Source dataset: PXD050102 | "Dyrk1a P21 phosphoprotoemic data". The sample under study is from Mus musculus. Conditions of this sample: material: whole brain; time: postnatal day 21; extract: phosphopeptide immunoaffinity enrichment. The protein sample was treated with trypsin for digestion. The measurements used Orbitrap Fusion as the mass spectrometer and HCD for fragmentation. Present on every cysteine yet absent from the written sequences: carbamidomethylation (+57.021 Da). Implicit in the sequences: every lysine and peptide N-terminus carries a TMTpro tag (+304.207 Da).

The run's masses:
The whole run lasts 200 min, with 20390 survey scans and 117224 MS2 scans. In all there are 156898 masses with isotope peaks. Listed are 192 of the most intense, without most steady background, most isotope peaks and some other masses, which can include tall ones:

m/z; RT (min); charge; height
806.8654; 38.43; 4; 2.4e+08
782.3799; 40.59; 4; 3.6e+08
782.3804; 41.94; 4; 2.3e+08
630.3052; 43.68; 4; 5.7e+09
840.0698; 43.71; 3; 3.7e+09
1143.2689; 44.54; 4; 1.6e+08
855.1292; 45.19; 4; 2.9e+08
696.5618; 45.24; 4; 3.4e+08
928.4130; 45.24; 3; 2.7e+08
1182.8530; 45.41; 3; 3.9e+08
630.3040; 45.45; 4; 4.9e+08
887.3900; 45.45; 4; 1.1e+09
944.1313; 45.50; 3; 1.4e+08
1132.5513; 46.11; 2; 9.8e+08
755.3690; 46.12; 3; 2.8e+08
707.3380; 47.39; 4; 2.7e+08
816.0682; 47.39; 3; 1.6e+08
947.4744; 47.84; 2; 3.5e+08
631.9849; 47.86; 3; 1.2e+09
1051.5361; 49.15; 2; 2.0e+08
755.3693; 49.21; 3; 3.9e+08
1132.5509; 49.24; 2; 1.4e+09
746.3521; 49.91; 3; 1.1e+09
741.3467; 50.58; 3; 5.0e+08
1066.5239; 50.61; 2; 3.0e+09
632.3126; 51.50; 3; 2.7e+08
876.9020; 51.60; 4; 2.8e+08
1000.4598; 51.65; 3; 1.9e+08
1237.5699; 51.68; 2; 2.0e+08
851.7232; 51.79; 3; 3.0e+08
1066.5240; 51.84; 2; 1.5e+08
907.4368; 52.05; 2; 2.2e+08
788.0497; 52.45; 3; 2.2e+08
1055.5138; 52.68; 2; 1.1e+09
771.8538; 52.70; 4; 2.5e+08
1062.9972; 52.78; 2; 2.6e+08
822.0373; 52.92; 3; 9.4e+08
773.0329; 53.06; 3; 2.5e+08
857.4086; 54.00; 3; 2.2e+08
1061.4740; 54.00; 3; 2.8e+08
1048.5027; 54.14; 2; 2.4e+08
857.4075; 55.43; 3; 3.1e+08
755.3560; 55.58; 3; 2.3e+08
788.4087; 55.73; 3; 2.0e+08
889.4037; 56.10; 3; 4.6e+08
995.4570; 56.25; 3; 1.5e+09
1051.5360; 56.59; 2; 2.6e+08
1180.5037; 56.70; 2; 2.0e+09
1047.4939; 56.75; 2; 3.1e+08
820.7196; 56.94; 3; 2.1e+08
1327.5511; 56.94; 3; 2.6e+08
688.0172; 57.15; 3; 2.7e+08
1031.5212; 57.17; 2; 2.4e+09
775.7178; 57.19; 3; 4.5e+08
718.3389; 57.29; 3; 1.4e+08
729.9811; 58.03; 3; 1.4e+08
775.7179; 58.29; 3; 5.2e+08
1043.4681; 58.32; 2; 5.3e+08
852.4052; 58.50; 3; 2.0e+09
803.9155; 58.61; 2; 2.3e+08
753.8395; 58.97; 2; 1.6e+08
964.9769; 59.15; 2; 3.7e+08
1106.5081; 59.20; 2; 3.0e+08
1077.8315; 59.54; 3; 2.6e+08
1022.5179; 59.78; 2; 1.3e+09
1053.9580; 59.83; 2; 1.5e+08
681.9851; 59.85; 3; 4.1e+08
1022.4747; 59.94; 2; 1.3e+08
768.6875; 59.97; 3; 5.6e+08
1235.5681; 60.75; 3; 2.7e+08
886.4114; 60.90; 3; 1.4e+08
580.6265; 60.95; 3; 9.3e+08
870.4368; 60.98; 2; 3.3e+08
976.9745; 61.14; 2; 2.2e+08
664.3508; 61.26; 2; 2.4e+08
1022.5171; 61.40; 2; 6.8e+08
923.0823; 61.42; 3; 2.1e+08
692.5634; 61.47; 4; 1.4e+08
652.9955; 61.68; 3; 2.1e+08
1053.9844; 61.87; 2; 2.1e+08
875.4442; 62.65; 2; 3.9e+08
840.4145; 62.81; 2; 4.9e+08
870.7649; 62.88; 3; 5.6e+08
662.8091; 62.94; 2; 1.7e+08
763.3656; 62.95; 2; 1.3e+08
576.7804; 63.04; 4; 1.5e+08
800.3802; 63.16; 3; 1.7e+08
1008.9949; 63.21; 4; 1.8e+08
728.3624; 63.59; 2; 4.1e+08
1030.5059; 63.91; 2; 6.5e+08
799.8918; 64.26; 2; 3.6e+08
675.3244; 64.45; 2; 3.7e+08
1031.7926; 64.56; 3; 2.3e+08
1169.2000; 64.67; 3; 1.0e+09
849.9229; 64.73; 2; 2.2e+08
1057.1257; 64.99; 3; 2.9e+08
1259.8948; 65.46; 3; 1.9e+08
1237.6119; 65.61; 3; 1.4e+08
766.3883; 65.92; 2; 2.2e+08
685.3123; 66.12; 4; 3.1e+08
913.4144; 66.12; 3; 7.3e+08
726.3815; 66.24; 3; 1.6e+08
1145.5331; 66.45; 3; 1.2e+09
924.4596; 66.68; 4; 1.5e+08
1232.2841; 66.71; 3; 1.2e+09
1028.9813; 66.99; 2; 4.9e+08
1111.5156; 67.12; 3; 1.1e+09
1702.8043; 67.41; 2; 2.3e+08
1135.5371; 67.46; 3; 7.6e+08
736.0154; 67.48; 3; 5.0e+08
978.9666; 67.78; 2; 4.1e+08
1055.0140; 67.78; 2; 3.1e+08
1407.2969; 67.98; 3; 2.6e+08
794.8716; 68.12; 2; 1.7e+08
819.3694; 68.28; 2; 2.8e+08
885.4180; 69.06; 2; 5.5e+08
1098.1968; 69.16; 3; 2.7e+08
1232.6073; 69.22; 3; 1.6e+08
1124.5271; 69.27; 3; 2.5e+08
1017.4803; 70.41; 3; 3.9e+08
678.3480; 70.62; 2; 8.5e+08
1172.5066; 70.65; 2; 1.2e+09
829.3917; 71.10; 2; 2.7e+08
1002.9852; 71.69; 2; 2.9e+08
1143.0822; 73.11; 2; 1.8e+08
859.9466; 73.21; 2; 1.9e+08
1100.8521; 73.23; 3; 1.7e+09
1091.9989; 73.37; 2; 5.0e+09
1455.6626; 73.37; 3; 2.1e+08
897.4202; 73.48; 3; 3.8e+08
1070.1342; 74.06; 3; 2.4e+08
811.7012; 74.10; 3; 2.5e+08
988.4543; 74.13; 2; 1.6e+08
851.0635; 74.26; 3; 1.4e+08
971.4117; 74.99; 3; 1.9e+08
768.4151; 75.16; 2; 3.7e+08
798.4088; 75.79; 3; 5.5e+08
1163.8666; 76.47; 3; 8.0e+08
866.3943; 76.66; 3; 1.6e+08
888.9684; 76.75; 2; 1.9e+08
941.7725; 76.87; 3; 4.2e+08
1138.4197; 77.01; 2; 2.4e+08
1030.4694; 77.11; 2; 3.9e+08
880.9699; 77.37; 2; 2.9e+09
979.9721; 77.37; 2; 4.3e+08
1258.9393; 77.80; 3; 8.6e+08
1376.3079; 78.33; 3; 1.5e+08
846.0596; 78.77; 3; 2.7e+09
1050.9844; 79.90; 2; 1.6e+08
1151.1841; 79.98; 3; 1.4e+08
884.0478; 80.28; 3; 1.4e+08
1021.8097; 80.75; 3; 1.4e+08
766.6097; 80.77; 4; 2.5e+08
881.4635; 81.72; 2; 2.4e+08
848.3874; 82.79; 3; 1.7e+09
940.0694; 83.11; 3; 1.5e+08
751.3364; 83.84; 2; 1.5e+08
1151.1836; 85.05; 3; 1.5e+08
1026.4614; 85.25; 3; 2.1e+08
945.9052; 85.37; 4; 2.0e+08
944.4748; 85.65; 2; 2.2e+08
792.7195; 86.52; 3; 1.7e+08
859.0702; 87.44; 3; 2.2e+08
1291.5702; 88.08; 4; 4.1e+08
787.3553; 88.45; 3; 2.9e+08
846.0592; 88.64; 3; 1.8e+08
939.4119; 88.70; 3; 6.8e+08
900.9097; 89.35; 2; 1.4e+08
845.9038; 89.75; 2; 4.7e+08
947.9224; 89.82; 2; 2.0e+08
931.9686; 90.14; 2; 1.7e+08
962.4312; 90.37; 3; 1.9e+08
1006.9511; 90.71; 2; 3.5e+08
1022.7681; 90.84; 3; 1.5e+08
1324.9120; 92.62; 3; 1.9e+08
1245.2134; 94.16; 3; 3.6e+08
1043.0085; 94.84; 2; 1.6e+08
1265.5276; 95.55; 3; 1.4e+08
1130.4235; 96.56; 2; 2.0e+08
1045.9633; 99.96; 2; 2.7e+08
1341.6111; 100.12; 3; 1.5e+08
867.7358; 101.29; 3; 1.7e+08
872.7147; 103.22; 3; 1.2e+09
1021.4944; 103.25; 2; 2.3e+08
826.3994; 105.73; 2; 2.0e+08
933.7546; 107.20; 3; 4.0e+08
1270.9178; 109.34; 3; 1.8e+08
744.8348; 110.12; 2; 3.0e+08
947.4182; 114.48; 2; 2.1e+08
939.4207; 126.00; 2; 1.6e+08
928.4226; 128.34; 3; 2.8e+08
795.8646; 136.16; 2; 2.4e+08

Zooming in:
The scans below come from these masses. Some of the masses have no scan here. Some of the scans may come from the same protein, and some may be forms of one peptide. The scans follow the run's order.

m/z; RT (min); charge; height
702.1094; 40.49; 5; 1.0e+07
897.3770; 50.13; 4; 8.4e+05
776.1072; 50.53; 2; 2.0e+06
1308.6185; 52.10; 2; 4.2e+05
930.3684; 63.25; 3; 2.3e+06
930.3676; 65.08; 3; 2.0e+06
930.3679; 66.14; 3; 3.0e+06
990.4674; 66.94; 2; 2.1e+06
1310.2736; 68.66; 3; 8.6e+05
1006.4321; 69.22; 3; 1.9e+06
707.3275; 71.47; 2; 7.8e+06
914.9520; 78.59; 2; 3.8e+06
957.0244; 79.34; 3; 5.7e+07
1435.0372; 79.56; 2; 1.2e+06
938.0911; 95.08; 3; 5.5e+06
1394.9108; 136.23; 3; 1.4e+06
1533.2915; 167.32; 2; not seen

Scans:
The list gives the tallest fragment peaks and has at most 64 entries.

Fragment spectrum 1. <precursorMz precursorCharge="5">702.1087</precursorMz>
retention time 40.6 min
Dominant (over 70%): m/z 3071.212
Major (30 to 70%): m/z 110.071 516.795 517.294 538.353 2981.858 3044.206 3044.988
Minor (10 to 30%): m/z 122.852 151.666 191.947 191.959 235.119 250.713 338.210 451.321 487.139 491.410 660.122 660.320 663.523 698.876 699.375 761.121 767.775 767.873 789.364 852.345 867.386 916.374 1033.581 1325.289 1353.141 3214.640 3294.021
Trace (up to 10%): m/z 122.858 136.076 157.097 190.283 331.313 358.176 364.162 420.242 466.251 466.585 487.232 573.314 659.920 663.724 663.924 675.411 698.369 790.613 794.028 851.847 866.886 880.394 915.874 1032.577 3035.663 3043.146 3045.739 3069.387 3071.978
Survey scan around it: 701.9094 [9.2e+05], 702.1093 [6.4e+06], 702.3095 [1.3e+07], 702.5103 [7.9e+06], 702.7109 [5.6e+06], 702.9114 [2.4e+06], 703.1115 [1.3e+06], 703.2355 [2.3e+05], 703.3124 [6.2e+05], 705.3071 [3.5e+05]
Annotated peaks: 110.071 imm(H) | 136.076 imm(Y) | 338.210 y3^2+ | 358.176 PPY internal | 364.162 PHE internal | 420.242 b1 | 451.321 y1 | 516.795 y6^2+ | 517.294 y6^2+ isotope | 538.353 y2 | 675.411 y3 | 698.369 y9^2+ | 698.876 y9^2+ isotope | 699.375 y9^2+ 2nd isotope | 1032.577 y6
Peptide matches:
1) DTDSTGS[Phospho]PDRDGMQPS[Phospho]PHEPPYHSK, probability 0.20
2) DTDS[Phospho]TGS[Phospho]PDRDGMQPSPHEPPYHSK, probability 0.15
3) DTDS[Phospho]TGSPDRDGMQPS[Phospho]PHEPPYHSK, probability 0.15
4) DT[Phospho]DSTGS[Phospho]PDRDGMQPSPHEPPYHSK, probability 0.15
These differ only in where the modification sits.
Source protein: SH3-containing GRB2-like protein 3-interacting protein 1 (Sgip1, Q8VD37), if the peptide is right

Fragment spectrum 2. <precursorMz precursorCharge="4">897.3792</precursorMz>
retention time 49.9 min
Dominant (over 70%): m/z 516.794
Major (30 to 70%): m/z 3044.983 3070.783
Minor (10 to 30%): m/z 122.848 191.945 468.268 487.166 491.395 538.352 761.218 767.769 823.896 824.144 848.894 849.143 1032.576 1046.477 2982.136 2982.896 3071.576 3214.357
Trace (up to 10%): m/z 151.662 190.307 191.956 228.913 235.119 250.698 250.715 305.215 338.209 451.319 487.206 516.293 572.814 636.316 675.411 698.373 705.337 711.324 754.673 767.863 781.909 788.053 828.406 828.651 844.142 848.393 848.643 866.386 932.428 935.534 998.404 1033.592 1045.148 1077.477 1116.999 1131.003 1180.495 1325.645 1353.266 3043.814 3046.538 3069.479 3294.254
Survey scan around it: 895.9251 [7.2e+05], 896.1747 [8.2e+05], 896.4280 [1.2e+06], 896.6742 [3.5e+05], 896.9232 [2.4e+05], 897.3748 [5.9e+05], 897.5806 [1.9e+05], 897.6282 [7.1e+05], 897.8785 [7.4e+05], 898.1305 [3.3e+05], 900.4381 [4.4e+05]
Annotated peaks: 305.215 cleaved tag | 338.209 y3^2+ | 451.319 y1 | 468.268 y5^2+ | 516.794 y6^2+ | 538.352 y2 | 636.316 b3 | 675.411 y3 | 698.373 y9^2+ | 705.337 b4-98 | 935.534 y5 | 1032.576 y6
Peptide matches:
1) DTDS[Phospho]TGS[Phospho]PDRDGMQPS[Phospho]PHEPPYHSK, probability 0.60
2) DTDST[Phospho]GS[Phospho]PDRDGMQPS[Phospho]PHEPPYHSK, probability 0.10
3) DTDS[Phospho]T[Phospho]GSPDRDGMQPS[Phospho]PHEPPYHSK, probability 0.10
4) DTDS[Phospho]T[Phospho]GS[Phospho]PDRDGMQPSPHEPPYHSK, probability 0.10
These differ only in where the modification sits.
Source protein: SH3-containing GRB2-like protein 3-interacting protein 1 (Sgip1, Q8VD37)

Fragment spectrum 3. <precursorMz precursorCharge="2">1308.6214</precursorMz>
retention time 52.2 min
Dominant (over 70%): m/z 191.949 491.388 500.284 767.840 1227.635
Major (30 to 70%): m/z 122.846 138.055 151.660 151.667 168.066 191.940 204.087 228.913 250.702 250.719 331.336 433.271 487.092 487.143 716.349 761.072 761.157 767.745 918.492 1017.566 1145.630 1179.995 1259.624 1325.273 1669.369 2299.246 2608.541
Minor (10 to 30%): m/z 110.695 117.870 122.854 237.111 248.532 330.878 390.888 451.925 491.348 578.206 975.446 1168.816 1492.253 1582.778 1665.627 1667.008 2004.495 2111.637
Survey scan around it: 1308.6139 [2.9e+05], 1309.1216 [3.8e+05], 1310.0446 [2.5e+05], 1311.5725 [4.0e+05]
Annotated peaks: 433.271 b1 | 500.284 y4 | 716.349 y6-98 | 918.492 b5 | 975.446 y9-98 | 1017.566 b6 | 1145.630 b7 | 1259.624 precursor-98^2+
Peptide matches:
1) QQTQQVQSPVDSATM[Oxidation]S[Phospho]PVER, probability 0.70
2) QQTQQVQSPVDS[Phospho]ATM[Oxidation]SPVER, probability 0.10
These differ only in where the modification sits.
Source protein: RAS protein activator like 2 (Rasal2, E9PW37), if the peptide is right

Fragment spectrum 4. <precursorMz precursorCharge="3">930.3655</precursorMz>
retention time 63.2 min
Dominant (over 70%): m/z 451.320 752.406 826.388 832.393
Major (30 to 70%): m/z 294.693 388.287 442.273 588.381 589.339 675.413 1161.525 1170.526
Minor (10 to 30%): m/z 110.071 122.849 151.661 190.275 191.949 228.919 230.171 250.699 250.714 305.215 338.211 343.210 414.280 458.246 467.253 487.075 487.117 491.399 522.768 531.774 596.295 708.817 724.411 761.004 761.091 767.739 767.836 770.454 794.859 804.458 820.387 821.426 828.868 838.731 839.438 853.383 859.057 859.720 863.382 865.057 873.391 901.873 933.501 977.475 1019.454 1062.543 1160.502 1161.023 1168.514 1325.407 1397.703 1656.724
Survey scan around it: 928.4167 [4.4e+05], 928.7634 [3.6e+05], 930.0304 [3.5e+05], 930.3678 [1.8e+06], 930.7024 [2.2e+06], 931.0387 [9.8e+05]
Annotated peaks: 110.071 imm(H) | 294.693 y2^2+ | 305.215 cleaved tag | 338.211 y3^2+ | 414.280 a1 | 442.273 b1 | 451.320 y1 | 458.246 y5-18^2+ | 467.253 y5^2+ | 522.768 y6-18^2+ | 531.774 y6^2+ | 588.381 y2 | 589.339 b2 | 596.295 y7^2+ | 675.413 y3 | 724.411 a3 | 752.406 b3 | 804.458 y4 | 821.426 b4-18 | 839.438 b4 | 933.501 y5 | 1062.543 y6
Peptide matches:
1) HFYSS[Phospho]S[Phospho]ES[Phospho]EEEEESHK, probability 0.80
2) HFYS[Phospho]S[Phospho]S[Phospho]ESEEEEESHK, probability 0.05
These differ only in where the modification sits.
Source protein: SH3-containing GRB2-like protein 3-interacting protein 1 (Sgip1, Q8VD37)

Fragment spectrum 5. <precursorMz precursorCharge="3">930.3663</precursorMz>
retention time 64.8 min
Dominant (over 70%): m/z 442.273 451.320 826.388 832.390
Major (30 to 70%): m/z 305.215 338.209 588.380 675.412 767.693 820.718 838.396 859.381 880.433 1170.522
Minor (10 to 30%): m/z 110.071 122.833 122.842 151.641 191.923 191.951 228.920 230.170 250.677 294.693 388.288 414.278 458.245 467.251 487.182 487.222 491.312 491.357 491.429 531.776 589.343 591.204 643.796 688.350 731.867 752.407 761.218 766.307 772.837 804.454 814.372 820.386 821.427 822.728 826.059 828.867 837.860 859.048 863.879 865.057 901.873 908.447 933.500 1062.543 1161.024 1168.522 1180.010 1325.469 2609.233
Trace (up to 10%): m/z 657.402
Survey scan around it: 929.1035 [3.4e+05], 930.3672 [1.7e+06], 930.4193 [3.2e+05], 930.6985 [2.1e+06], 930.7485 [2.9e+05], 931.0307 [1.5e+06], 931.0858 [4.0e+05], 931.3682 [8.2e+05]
Annotated peaks: 110.071 imm(H) | 294.693 y2^2+ | 305.215 cleaved tag | 338.209 y3^2+ | 414.278 a1 | 442.273 b1 | 451.320 y1 | 458.245 y5-18^2+ | 467.251 y5^2+ | 531.776 y6^2+ | 588.380 y2 | 589.343 b2 | 657.402 y3-18 | 675.412 y3 | 752.407 b3 | 804.454 y4 | 821.427 b4-18 | 933.500 y5 | 1062.543 y6
Peptide matches:
1) HFYSS[Phospho]S[Phospho]ES[Phospho]EEEEESHK, probability 0.40
2) HFYS[Phospho]SS[Phospho]ES[Phospho]EEEEESHK, probability 0.35
3) HFYS[Phospho]S[Phospho]S[Phospho]ESEEEEESHK, probability 0.15
4) HFYS[Phospho]S[Phospho]SES[Phospho]EEEEESHK, probability 0.10
These differ only in where the modification sits.
Source protein: SH3-containing GRB2-like protein 3-interacting protein 1 (Sgip1, Q8VD37)

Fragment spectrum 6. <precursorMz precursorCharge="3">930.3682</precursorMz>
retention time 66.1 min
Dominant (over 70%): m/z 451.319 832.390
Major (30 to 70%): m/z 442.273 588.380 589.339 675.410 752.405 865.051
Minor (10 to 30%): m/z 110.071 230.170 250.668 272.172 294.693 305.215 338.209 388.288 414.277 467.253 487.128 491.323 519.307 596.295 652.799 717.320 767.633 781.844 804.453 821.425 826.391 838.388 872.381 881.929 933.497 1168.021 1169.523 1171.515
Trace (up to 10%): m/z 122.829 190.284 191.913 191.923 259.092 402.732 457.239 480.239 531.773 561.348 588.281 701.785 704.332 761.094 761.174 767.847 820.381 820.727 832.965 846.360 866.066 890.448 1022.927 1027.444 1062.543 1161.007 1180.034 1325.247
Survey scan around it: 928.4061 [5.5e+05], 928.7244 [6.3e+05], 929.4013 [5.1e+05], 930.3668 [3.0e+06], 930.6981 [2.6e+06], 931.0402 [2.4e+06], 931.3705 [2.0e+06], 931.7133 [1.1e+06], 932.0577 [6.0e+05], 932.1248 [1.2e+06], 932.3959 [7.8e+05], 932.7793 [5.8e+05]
Annotated peaks: 110.071 imm(H) | 259.092 EE internal | 294.693 y2^2+ | 305.215 cleaved tag | 338.209 y3^2+ | 402.732 y4^2+ | 414.277 a1 | 442.273 b1 | 451.319 y1 | 467.253 y5^2+ | 531.773 y6^2+ | 561.348 a2 | 588.380 y2 | 589.339 b2 | 596.295 y7^2+ | 675.410 y3 | 704.332 y9^2+ | 752.405 b3 | 804.453 y4 | 821.425 b4-98 | 933.497 y5 | 1062.543 y6
Peptide matches:
1) HFYS[Phospho]S[Phospho]S[Phospho]ESEEEEESHK, probability 0.65
2) HFYSS[Phospho]S[Phospho]ES[Phospho]EEEEESHK, probability 0.15
3) HFYS[Phospho]S[Phospho]SES[Phospho]EEEEESHK, probability 0.05
4) HFYS[Phospho]SS[Phospho]ES[Phospho]EEEEESHK, probability 0.05
These differ only in where the modification sits.
Source protein: SH3-containing GRB2-like protein 3-interacting protein 1 (Sgip1, Q8VD37)

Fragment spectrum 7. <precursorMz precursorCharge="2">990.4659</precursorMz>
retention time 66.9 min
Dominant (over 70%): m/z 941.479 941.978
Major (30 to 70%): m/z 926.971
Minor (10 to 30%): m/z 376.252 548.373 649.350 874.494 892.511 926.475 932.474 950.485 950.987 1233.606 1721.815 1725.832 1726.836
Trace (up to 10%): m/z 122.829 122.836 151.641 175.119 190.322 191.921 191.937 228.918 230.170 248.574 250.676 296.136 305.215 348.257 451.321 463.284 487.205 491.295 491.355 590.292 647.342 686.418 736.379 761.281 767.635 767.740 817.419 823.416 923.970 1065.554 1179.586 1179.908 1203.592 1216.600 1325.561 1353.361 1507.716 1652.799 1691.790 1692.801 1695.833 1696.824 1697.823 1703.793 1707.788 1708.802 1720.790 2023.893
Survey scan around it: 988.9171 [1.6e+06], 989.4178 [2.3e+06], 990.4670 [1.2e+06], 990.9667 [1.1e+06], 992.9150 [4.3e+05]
Annotated peaks: 175.119 y1 | 305.215 cleaved tag | 348.257 a1 | 376.252 b1 | 463.284 b2 | 590.292 y6-98 | 649.350 b4 | 736.379 b5 | 817.419 y8-98 | 823.416 b6 | 941.479 precursor-98^2+ | 941.978 precursor-98^2+ isotope | 1065.554 b8 | 1179.586 b9 | 1233.606 y12-98
Peptide matches:
1) ASADSSLENLS[Phospho]TASSR, probability 0.35
2) ASADSSLENLSTAS[Phospho]SR, probability 0.25
3) ASADSSLENLSTASS[Phospho]R, probability 0.25
4) ASADSSLENLST[Phospho]ASSR, probability 0.15
These differ only in where the modification sits.
Source protein: RAS protein activator like 2 (Rasal2, E9PW37)

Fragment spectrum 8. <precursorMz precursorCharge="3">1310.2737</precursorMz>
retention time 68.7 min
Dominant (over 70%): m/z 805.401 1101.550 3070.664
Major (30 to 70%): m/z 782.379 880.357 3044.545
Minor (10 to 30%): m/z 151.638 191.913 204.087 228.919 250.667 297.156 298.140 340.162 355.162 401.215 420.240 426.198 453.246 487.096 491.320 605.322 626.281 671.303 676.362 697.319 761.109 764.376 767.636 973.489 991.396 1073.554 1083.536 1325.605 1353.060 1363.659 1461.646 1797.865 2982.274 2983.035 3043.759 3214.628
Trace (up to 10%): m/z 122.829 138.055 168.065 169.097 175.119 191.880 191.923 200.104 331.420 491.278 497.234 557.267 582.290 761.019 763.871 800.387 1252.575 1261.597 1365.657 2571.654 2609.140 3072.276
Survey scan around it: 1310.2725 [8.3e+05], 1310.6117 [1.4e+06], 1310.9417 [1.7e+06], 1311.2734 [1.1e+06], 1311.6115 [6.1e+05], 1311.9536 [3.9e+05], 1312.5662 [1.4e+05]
Annotated peaks: 169.097 PA internal | 175.119 y1 | 200.104 QA internal | 297.156 PAQ internal | 298.140 AEP internal | 340.162 QPN internal | 355.162 QPE internal | 401.215 y3 | 420.240 b1 | 426.198 QAEP internal | 453.246 PNQL internal | 497.234 PEQAA internal | 557.267 y5-98 | 582.290 PNQLE internal | 605.322 b3 | 626.281 PEQAAE internal | 676.362 b4 | 782.379 y8-98 | 805.401 b5 | 880.357 y8 | 973.489 b7 | 991.396 y9-18 | 1073.554 a8 | 1083.536 b8-18 | 1101.550 b8 | 1363.659 y13-98 | 1461.646 y13 | 1797.865 b15
Peptide matches:
1) DGQAEPAQPEQAAEAPAESSAQPNQLEPGASS[Phospho]PER, probability 0.75
2) DGQAEPAQPEQAAEAPAESSAQPNQLEPGAS[Phospho]SPER, probability 0.15
These differ only in where the modification sits.
Source protein: Zinc finger and BTB domain-containing protein 20 (Zbtb20, Q8K0L9)

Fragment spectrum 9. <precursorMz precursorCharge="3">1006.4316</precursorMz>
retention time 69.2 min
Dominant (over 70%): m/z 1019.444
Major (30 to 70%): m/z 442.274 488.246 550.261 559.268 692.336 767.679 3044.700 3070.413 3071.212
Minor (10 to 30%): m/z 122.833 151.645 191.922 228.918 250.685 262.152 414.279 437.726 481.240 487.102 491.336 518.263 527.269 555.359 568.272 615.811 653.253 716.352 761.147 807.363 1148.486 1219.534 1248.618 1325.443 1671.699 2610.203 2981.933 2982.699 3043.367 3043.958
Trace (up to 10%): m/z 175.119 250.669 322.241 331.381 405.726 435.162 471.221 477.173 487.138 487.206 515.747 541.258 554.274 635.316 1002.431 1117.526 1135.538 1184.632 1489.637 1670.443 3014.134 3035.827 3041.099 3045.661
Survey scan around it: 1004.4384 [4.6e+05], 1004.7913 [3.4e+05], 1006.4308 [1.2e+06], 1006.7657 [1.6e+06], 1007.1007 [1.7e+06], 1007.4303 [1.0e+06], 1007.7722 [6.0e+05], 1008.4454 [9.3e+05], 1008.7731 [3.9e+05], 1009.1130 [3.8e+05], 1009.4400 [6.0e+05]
Annotated peaks: 175.119 y1 | 262.152 y2 | 414.279 a1 | 437.726 b5^2+ | 442.274 b1 | 471.221 y4-17 | 481.240 b6^2+ | 488.246 y4 | 515.747 b7-18^2+ | 555.359 b2 | 559.268 b8-18^2+ | 568.272 b8^2+ | 615.811 b9-18^2+ | 635.316 y5 | 692.336 y6 | 716.352 b12-98^2+ | 807.363 y7 | 1019.444 y9 | 1117.526 b8-18 | 1135.538 b8 | 1148.486 y10 | 1219.534 y11 | 1248.618 b9 | 1671.699 y17-98
Peptide matches:
1) HIGM[Oxidation]DSSSIGS[Phospho]GPGDAEPDDGFPESR, probability 0.95
Source protein: Rho-associated protein kinase 2 (Rock2, P70336)

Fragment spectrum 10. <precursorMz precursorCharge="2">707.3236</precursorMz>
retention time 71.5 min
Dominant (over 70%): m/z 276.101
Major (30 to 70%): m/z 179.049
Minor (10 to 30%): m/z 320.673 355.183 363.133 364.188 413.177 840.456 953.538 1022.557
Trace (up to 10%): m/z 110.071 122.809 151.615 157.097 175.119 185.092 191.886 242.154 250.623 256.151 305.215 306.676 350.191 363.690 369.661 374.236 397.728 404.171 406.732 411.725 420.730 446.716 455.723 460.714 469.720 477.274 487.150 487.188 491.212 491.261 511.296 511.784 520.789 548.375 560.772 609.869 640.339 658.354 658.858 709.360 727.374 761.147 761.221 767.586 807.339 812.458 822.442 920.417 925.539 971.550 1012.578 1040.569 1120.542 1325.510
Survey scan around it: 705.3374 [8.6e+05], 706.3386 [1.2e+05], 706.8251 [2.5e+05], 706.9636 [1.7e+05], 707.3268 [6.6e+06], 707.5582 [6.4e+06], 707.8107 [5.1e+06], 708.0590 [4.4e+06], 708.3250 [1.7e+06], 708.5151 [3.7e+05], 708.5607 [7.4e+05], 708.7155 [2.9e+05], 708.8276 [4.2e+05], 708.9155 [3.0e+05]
Annotated peaks: 110.071 imm(H) | 157.097 SP-28 internal | 179.049 y1 | 185.092 SP internal | 276.101 y2 | 305.215 cleaved tag | 363.133 y3 | 364.188 b4-98^2+ | 404.171 b4-18^2+ | 413.177 b4^2+ | 420.730 b5-98^2+ | 460.714 b5-18^2+ | 469.720 b5^2+ | 477.274 b6-98^2+ | 511.296 b2-98 | 520.789 b7-98^2+ | 560.772 b7-18^2+ | 640.339 b3-98 | 727.374 b4-98 | 807.339 b4-18 | 840.456 b5-98 | 920.417 b5-18 | 953.538 b6-98 | 1040.569 b7-98 | 1120.542 b7-18
Peptide matches:
1) S[Phospho]HESLLSPC, probability 0.99
Source protein: RAS protein activator like 2 (Rasal2, E9PW37)

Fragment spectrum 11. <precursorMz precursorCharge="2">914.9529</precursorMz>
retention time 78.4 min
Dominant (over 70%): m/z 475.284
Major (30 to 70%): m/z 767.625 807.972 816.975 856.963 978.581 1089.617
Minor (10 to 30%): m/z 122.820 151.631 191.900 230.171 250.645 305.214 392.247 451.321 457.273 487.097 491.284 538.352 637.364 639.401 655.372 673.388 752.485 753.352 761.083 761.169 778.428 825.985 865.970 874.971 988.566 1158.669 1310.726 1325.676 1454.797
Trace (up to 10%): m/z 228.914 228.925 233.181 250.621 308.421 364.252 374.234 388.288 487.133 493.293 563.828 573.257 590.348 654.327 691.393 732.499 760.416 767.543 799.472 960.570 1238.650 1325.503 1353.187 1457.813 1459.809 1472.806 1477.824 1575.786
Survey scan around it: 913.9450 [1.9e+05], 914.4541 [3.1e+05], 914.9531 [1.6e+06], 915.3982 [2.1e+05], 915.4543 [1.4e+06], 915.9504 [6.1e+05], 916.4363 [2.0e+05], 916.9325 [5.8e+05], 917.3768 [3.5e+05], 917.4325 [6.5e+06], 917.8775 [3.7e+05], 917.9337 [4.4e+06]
Annotated peaks: 305.214 cleaved tag | 364.252 a1 | 392.247 b1 | 451.321 y1 | 475.284 b2-98 | 538.352 y2 | 573.257 b2 | 639.401 y3 | 752.485 y4 | 753.352 b4-98 | 865.970 precursor-98^2+ | 960.570 y6-18 | 978.581 y6 | 1158.669 y8-98
Peptide matches:
1) ST[Phospho]PT[Phospho]PELTSK, probability 0.95
Source protein: SH3-containing GRB2-like protein 3-interacting protein 1 (Sgip1, Q8VD37)

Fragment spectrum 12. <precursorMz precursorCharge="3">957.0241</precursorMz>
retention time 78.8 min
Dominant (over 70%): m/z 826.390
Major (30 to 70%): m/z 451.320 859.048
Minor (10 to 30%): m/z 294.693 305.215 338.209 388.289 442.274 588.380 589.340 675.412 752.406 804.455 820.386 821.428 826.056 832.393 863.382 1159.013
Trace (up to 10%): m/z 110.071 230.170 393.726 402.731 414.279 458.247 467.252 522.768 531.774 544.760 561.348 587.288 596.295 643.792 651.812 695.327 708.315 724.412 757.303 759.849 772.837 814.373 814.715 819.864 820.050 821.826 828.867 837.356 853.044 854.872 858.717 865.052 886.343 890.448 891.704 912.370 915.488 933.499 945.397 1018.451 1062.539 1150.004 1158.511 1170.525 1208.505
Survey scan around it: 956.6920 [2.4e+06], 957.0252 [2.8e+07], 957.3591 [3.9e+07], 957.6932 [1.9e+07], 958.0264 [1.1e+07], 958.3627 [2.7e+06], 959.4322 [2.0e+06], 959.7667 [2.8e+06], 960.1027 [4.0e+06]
Annotated peaks: 110.071 imm(H) | 294.693 y2^2+ | 305.215 cleaved tag | 338.209 y3^2+ | 393.726 y4-18^2+ | 402.731 y4^2+ | 414.279 a1 | 442.274 b1 | 451.320 y1 | 458.247 y5-18^2+ | 467.252 y5^2+ | 522.768 y6-18^2+ | 531.774 y6^2+ | 561.348 a2 | 587.288 y7-18^2+ | 588.380 y2 | 589.340 b2 | 596.295 y7^2+ | 651.812 y8-18^2+ | 675.412 y3 | 695.327 y9-98^2+ | 724.412 a3 | 752.406 b3 | 759.849 y10-98^2+ | 804.455 y4 | 821.428 b4-98 | 915.488 y5-18 | 933.499 y5 | 1062.539 y6
Peptide matches:
1) HFYS[Phospho]S[Phospho]S[Phospho]ES[Phospho]EEEEESHK, probability 0.95
Source protein: SH3-containing GRB2-like protein 3-interacting protein 1 (Sgip1, Q8VD37)

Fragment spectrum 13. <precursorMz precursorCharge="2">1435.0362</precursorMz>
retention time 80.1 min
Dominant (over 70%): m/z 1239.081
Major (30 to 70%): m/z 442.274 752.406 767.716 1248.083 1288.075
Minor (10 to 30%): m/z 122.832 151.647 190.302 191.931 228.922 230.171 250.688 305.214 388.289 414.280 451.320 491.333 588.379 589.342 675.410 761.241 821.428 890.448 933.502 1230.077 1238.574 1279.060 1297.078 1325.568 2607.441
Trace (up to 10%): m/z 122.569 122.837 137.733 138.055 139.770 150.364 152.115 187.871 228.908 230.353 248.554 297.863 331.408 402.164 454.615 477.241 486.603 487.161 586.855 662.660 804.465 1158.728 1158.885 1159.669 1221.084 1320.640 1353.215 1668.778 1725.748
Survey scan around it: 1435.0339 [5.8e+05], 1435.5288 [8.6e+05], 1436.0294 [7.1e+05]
Same neutral mass as scan 12, at another charge. Shared peaks include scan 12's b1, b2, b3, y1, y2, y3 and y5.
Annotated peaks: 305.214 cleaved tag | 414.280 a1 | 442.274 b1 | 451.320 y1 | 588.379 y2 | 589.342 b2 | 675.410 y3 | 752.406 b3 | 821.428 b4-98 | 933.502 y5
Peptide matches:
1) HFYS[Phospho]S[Phospho]S[Phospho]ES[Phospho]EEEEESHK, probability 0.90
Source protein: SH3-containing GRB2-like protein 3-interacting protein 1 (Sgip1, Q8VD37)

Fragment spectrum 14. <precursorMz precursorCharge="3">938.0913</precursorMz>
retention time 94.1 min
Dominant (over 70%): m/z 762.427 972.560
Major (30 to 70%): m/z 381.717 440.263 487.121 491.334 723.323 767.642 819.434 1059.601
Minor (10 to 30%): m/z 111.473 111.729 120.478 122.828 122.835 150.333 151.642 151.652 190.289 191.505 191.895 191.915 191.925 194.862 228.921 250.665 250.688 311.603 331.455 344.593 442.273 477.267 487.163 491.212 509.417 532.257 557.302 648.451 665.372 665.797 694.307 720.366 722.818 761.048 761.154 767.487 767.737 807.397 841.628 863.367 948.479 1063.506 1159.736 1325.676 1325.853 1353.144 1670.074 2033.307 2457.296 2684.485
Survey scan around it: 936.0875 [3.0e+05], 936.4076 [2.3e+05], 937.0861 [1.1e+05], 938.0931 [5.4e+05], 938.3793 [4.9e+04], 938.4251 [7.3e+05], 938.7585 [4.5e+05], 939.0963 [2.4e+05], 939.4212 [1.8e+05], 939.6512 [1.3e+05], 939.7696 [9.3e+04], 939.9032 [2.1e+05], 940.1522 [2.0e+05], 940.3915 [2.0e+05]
Annotated peaks: 381.717 y7^2+ | 440.263 y4 | 442.273 b1 | 532.257 b6^2+ | 557.302 b2 | 665.372 y6 | 720.366 b3 | 762.427 y7 | 819.434 b4 | 948.479 b5 | 972.560 y9 | 1059.601 y10 | 1063.506 b6
Peptide matches:
1) HDYVEDS[Phospho]S[Phospho]EGGLSPLPPQPPAR, probability 0.75
2) HDYVEDSS[Phospho]EGGLS[Phospho]PLPPQPPAR, probability 0.10
3) HDYVEDS[Phospho]SEGGLS[Phospho]PLPPQPPAR, probability 0.10
These differ only in where the modification sits.
Source protein: Protein bassoon (Bsn, O88737)

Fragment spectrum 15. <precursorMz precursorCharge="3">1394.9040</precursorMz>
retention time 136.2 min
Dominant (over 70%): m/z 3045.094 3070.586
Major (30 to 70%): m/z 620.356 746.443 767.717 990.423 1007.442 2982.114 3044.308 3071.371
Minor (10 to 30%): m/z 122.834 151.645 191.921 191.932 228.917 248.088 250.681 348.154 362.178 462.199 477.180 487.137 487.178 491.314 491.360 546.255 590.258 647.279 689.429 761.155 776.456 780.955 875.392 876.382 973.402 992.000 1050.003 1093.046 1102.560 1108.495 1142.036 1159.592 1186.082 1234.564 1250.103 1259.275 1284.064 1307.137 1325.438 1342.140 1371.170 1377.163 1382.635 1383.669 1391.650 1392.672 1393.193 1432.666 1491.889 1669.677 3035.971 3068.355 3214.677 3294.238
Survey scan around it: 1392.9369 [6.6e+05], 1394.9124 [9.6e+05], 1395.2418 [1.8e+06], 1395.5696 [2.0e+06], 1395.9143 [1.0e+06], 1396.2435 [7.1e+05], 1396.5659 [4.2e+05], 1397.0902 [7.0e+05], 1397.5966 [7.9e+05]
Annotated peaks: 248.088 y2 | 348.154 PYS internal | 462.199 PYSN internal | 546.255 y5 | 590.258 PYSNQ internal | 620.356 b3 | 647.279 PYSNQG internal | 746.443 b8^2+ | 776.456 b4 | 780.955 b9-98^2+ | 990.423 y9-17 | 1007.442 y9 | 1050.003 b13^2+ | 1142.036 b15-98^2+ | 1491.889 b8 | 1669.677 y15-18
Peptide matches:
1) SLDRPAKDS[Phospho]EGS[Phospho]SDS[Phospho]DADELAT[Phospho]PYSNQGLDN, probability 0.30
2) SLDRPAKDS[Phospho]EGSS[Phospho]DS[Phospho]DADELAT[Phospho]PYSNQGLDN, probability 0.25
3) SLDRPAKDS[Phospho]EGS[Phospho]S[Phospho]DS[Phospho]DADELATPYSNQGLDN, probability 0.15
4) SLDRPAKDS[Phospho]EGS[Phospho]S[Phospho]DSDADELAT[Phospho]PYSNQGLDN, probability 0.10
These differ only in where the modification sits.
Source protein: Ecotropic viral integration site 5 like (Evi5l, H3BKQ3), if the peptide is right

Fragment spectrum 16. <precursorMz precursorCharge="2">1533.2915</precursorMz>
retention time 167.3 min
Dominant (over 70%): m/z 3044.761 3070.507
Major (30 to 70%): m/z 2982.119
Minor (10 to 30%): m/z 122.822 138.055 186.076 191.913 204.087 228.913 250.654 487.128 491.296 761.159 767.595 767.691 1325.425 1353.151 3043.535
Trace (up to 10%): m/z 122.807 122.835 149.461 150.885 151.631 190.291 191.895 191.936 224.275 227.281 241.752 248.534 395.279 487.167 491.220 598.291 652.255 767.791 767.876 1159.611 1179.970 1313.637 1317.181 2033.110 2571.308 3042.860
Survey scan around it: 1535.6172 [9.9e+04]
Annotated peaks: none made
Peptide matches: no reliable match

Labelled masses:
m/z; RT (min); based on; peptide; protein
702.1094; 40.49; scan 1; DTDSTGS[Phospho]PDRDGMQPS[Phospho]PHEPPYHSK (only a guess); Sgip1, if the peptide is right
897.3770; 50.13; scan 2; DTDS[Phospho]TGS[Phospho]PDRDGMQPS[Phospho]PHEPPYHSK (site uncertain); Sgip1
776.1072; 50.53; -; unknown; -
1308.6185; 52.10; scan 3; QQTQQVQSPVDSATM[Oxidation]S[Phospho]PVER (uncertain); Rasal2, if the peptide is right
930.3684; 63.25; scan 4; HFYSS[Phospho]S[Phospho]ES[Phospho]EEEEESHK (site uncertain); Sgip1
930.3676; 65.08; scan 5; HFYSS[Phospho]S[Phospho]ES[Phospho]EEEEESHK (site uncertain); Sgip1
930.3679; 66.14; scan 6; HFYS[Phospho]S[Phospho]S[Phospho]ESEEEEESHK (site uncertain); Sgip1
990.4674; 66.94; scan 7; ASADSSLENLS[Phospho]TASSR (site uncertain); Rasal2
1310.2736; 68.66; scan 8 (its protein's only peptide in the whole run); DGQAEPAQPEQAAEAPAESSAQPNQLEPGASS[Phospho]PER (site uncertain); Zbtb20 (rests on one peptide)
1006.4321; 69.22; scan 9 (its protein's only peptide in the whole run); HIGM[Oxidation]DSSSIGS[Phospho]GPGDAEPDDGFPESR; Rock2 (rests on one peptide)
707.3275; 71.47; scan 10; S[Phospho]HESLLSPC; Rasal2
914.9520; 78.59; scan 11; ST[Phospho]PT[Phospho]PELTSK; Sgip1
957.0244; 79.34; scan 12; HFYS[Phospho]S[Phospho]S[Phospho]ES[Phospho]EEEEESHK; Sgip1
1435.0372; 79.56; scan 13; HFYS[Phospho]S[Phospho]S[Phospho]ES[Phospho]EEEEESHK; Sgip1
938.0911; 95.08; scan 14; HDYVEDS[Phospho]S[Phospho]EGGLSPLPPQPPAR (site uncertain); Bsn
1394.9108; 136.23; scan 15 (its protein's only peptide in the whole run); SLDRPAKDS[Phospho]EGS[Phospho]SDS[Phospho]DADELAT[Phospho]PYSNQGLDN (only a guess); Evi5l, if the peptide is right (rests on one peptide)
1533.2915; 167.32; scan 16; unknown; -

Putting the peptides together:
- Scans 2, 4, 5, 6, 11, 12 and 13: 3 peptides of SH3-containing GRB2-like protein 3-interacting protein 1 (Sgip1, Q8VD37). These scans cover residues 21-45, 100-115 and 179-188 of its 806 residues. Scan 1 may belong here too.
- Scans 7 and 10: 2 peptides of RAS protein activator like 2 (Rasal2, E9PW37). These scans cover residues 236-244 and 945-960 of its 1286 residues. Scan 3 may belong here too.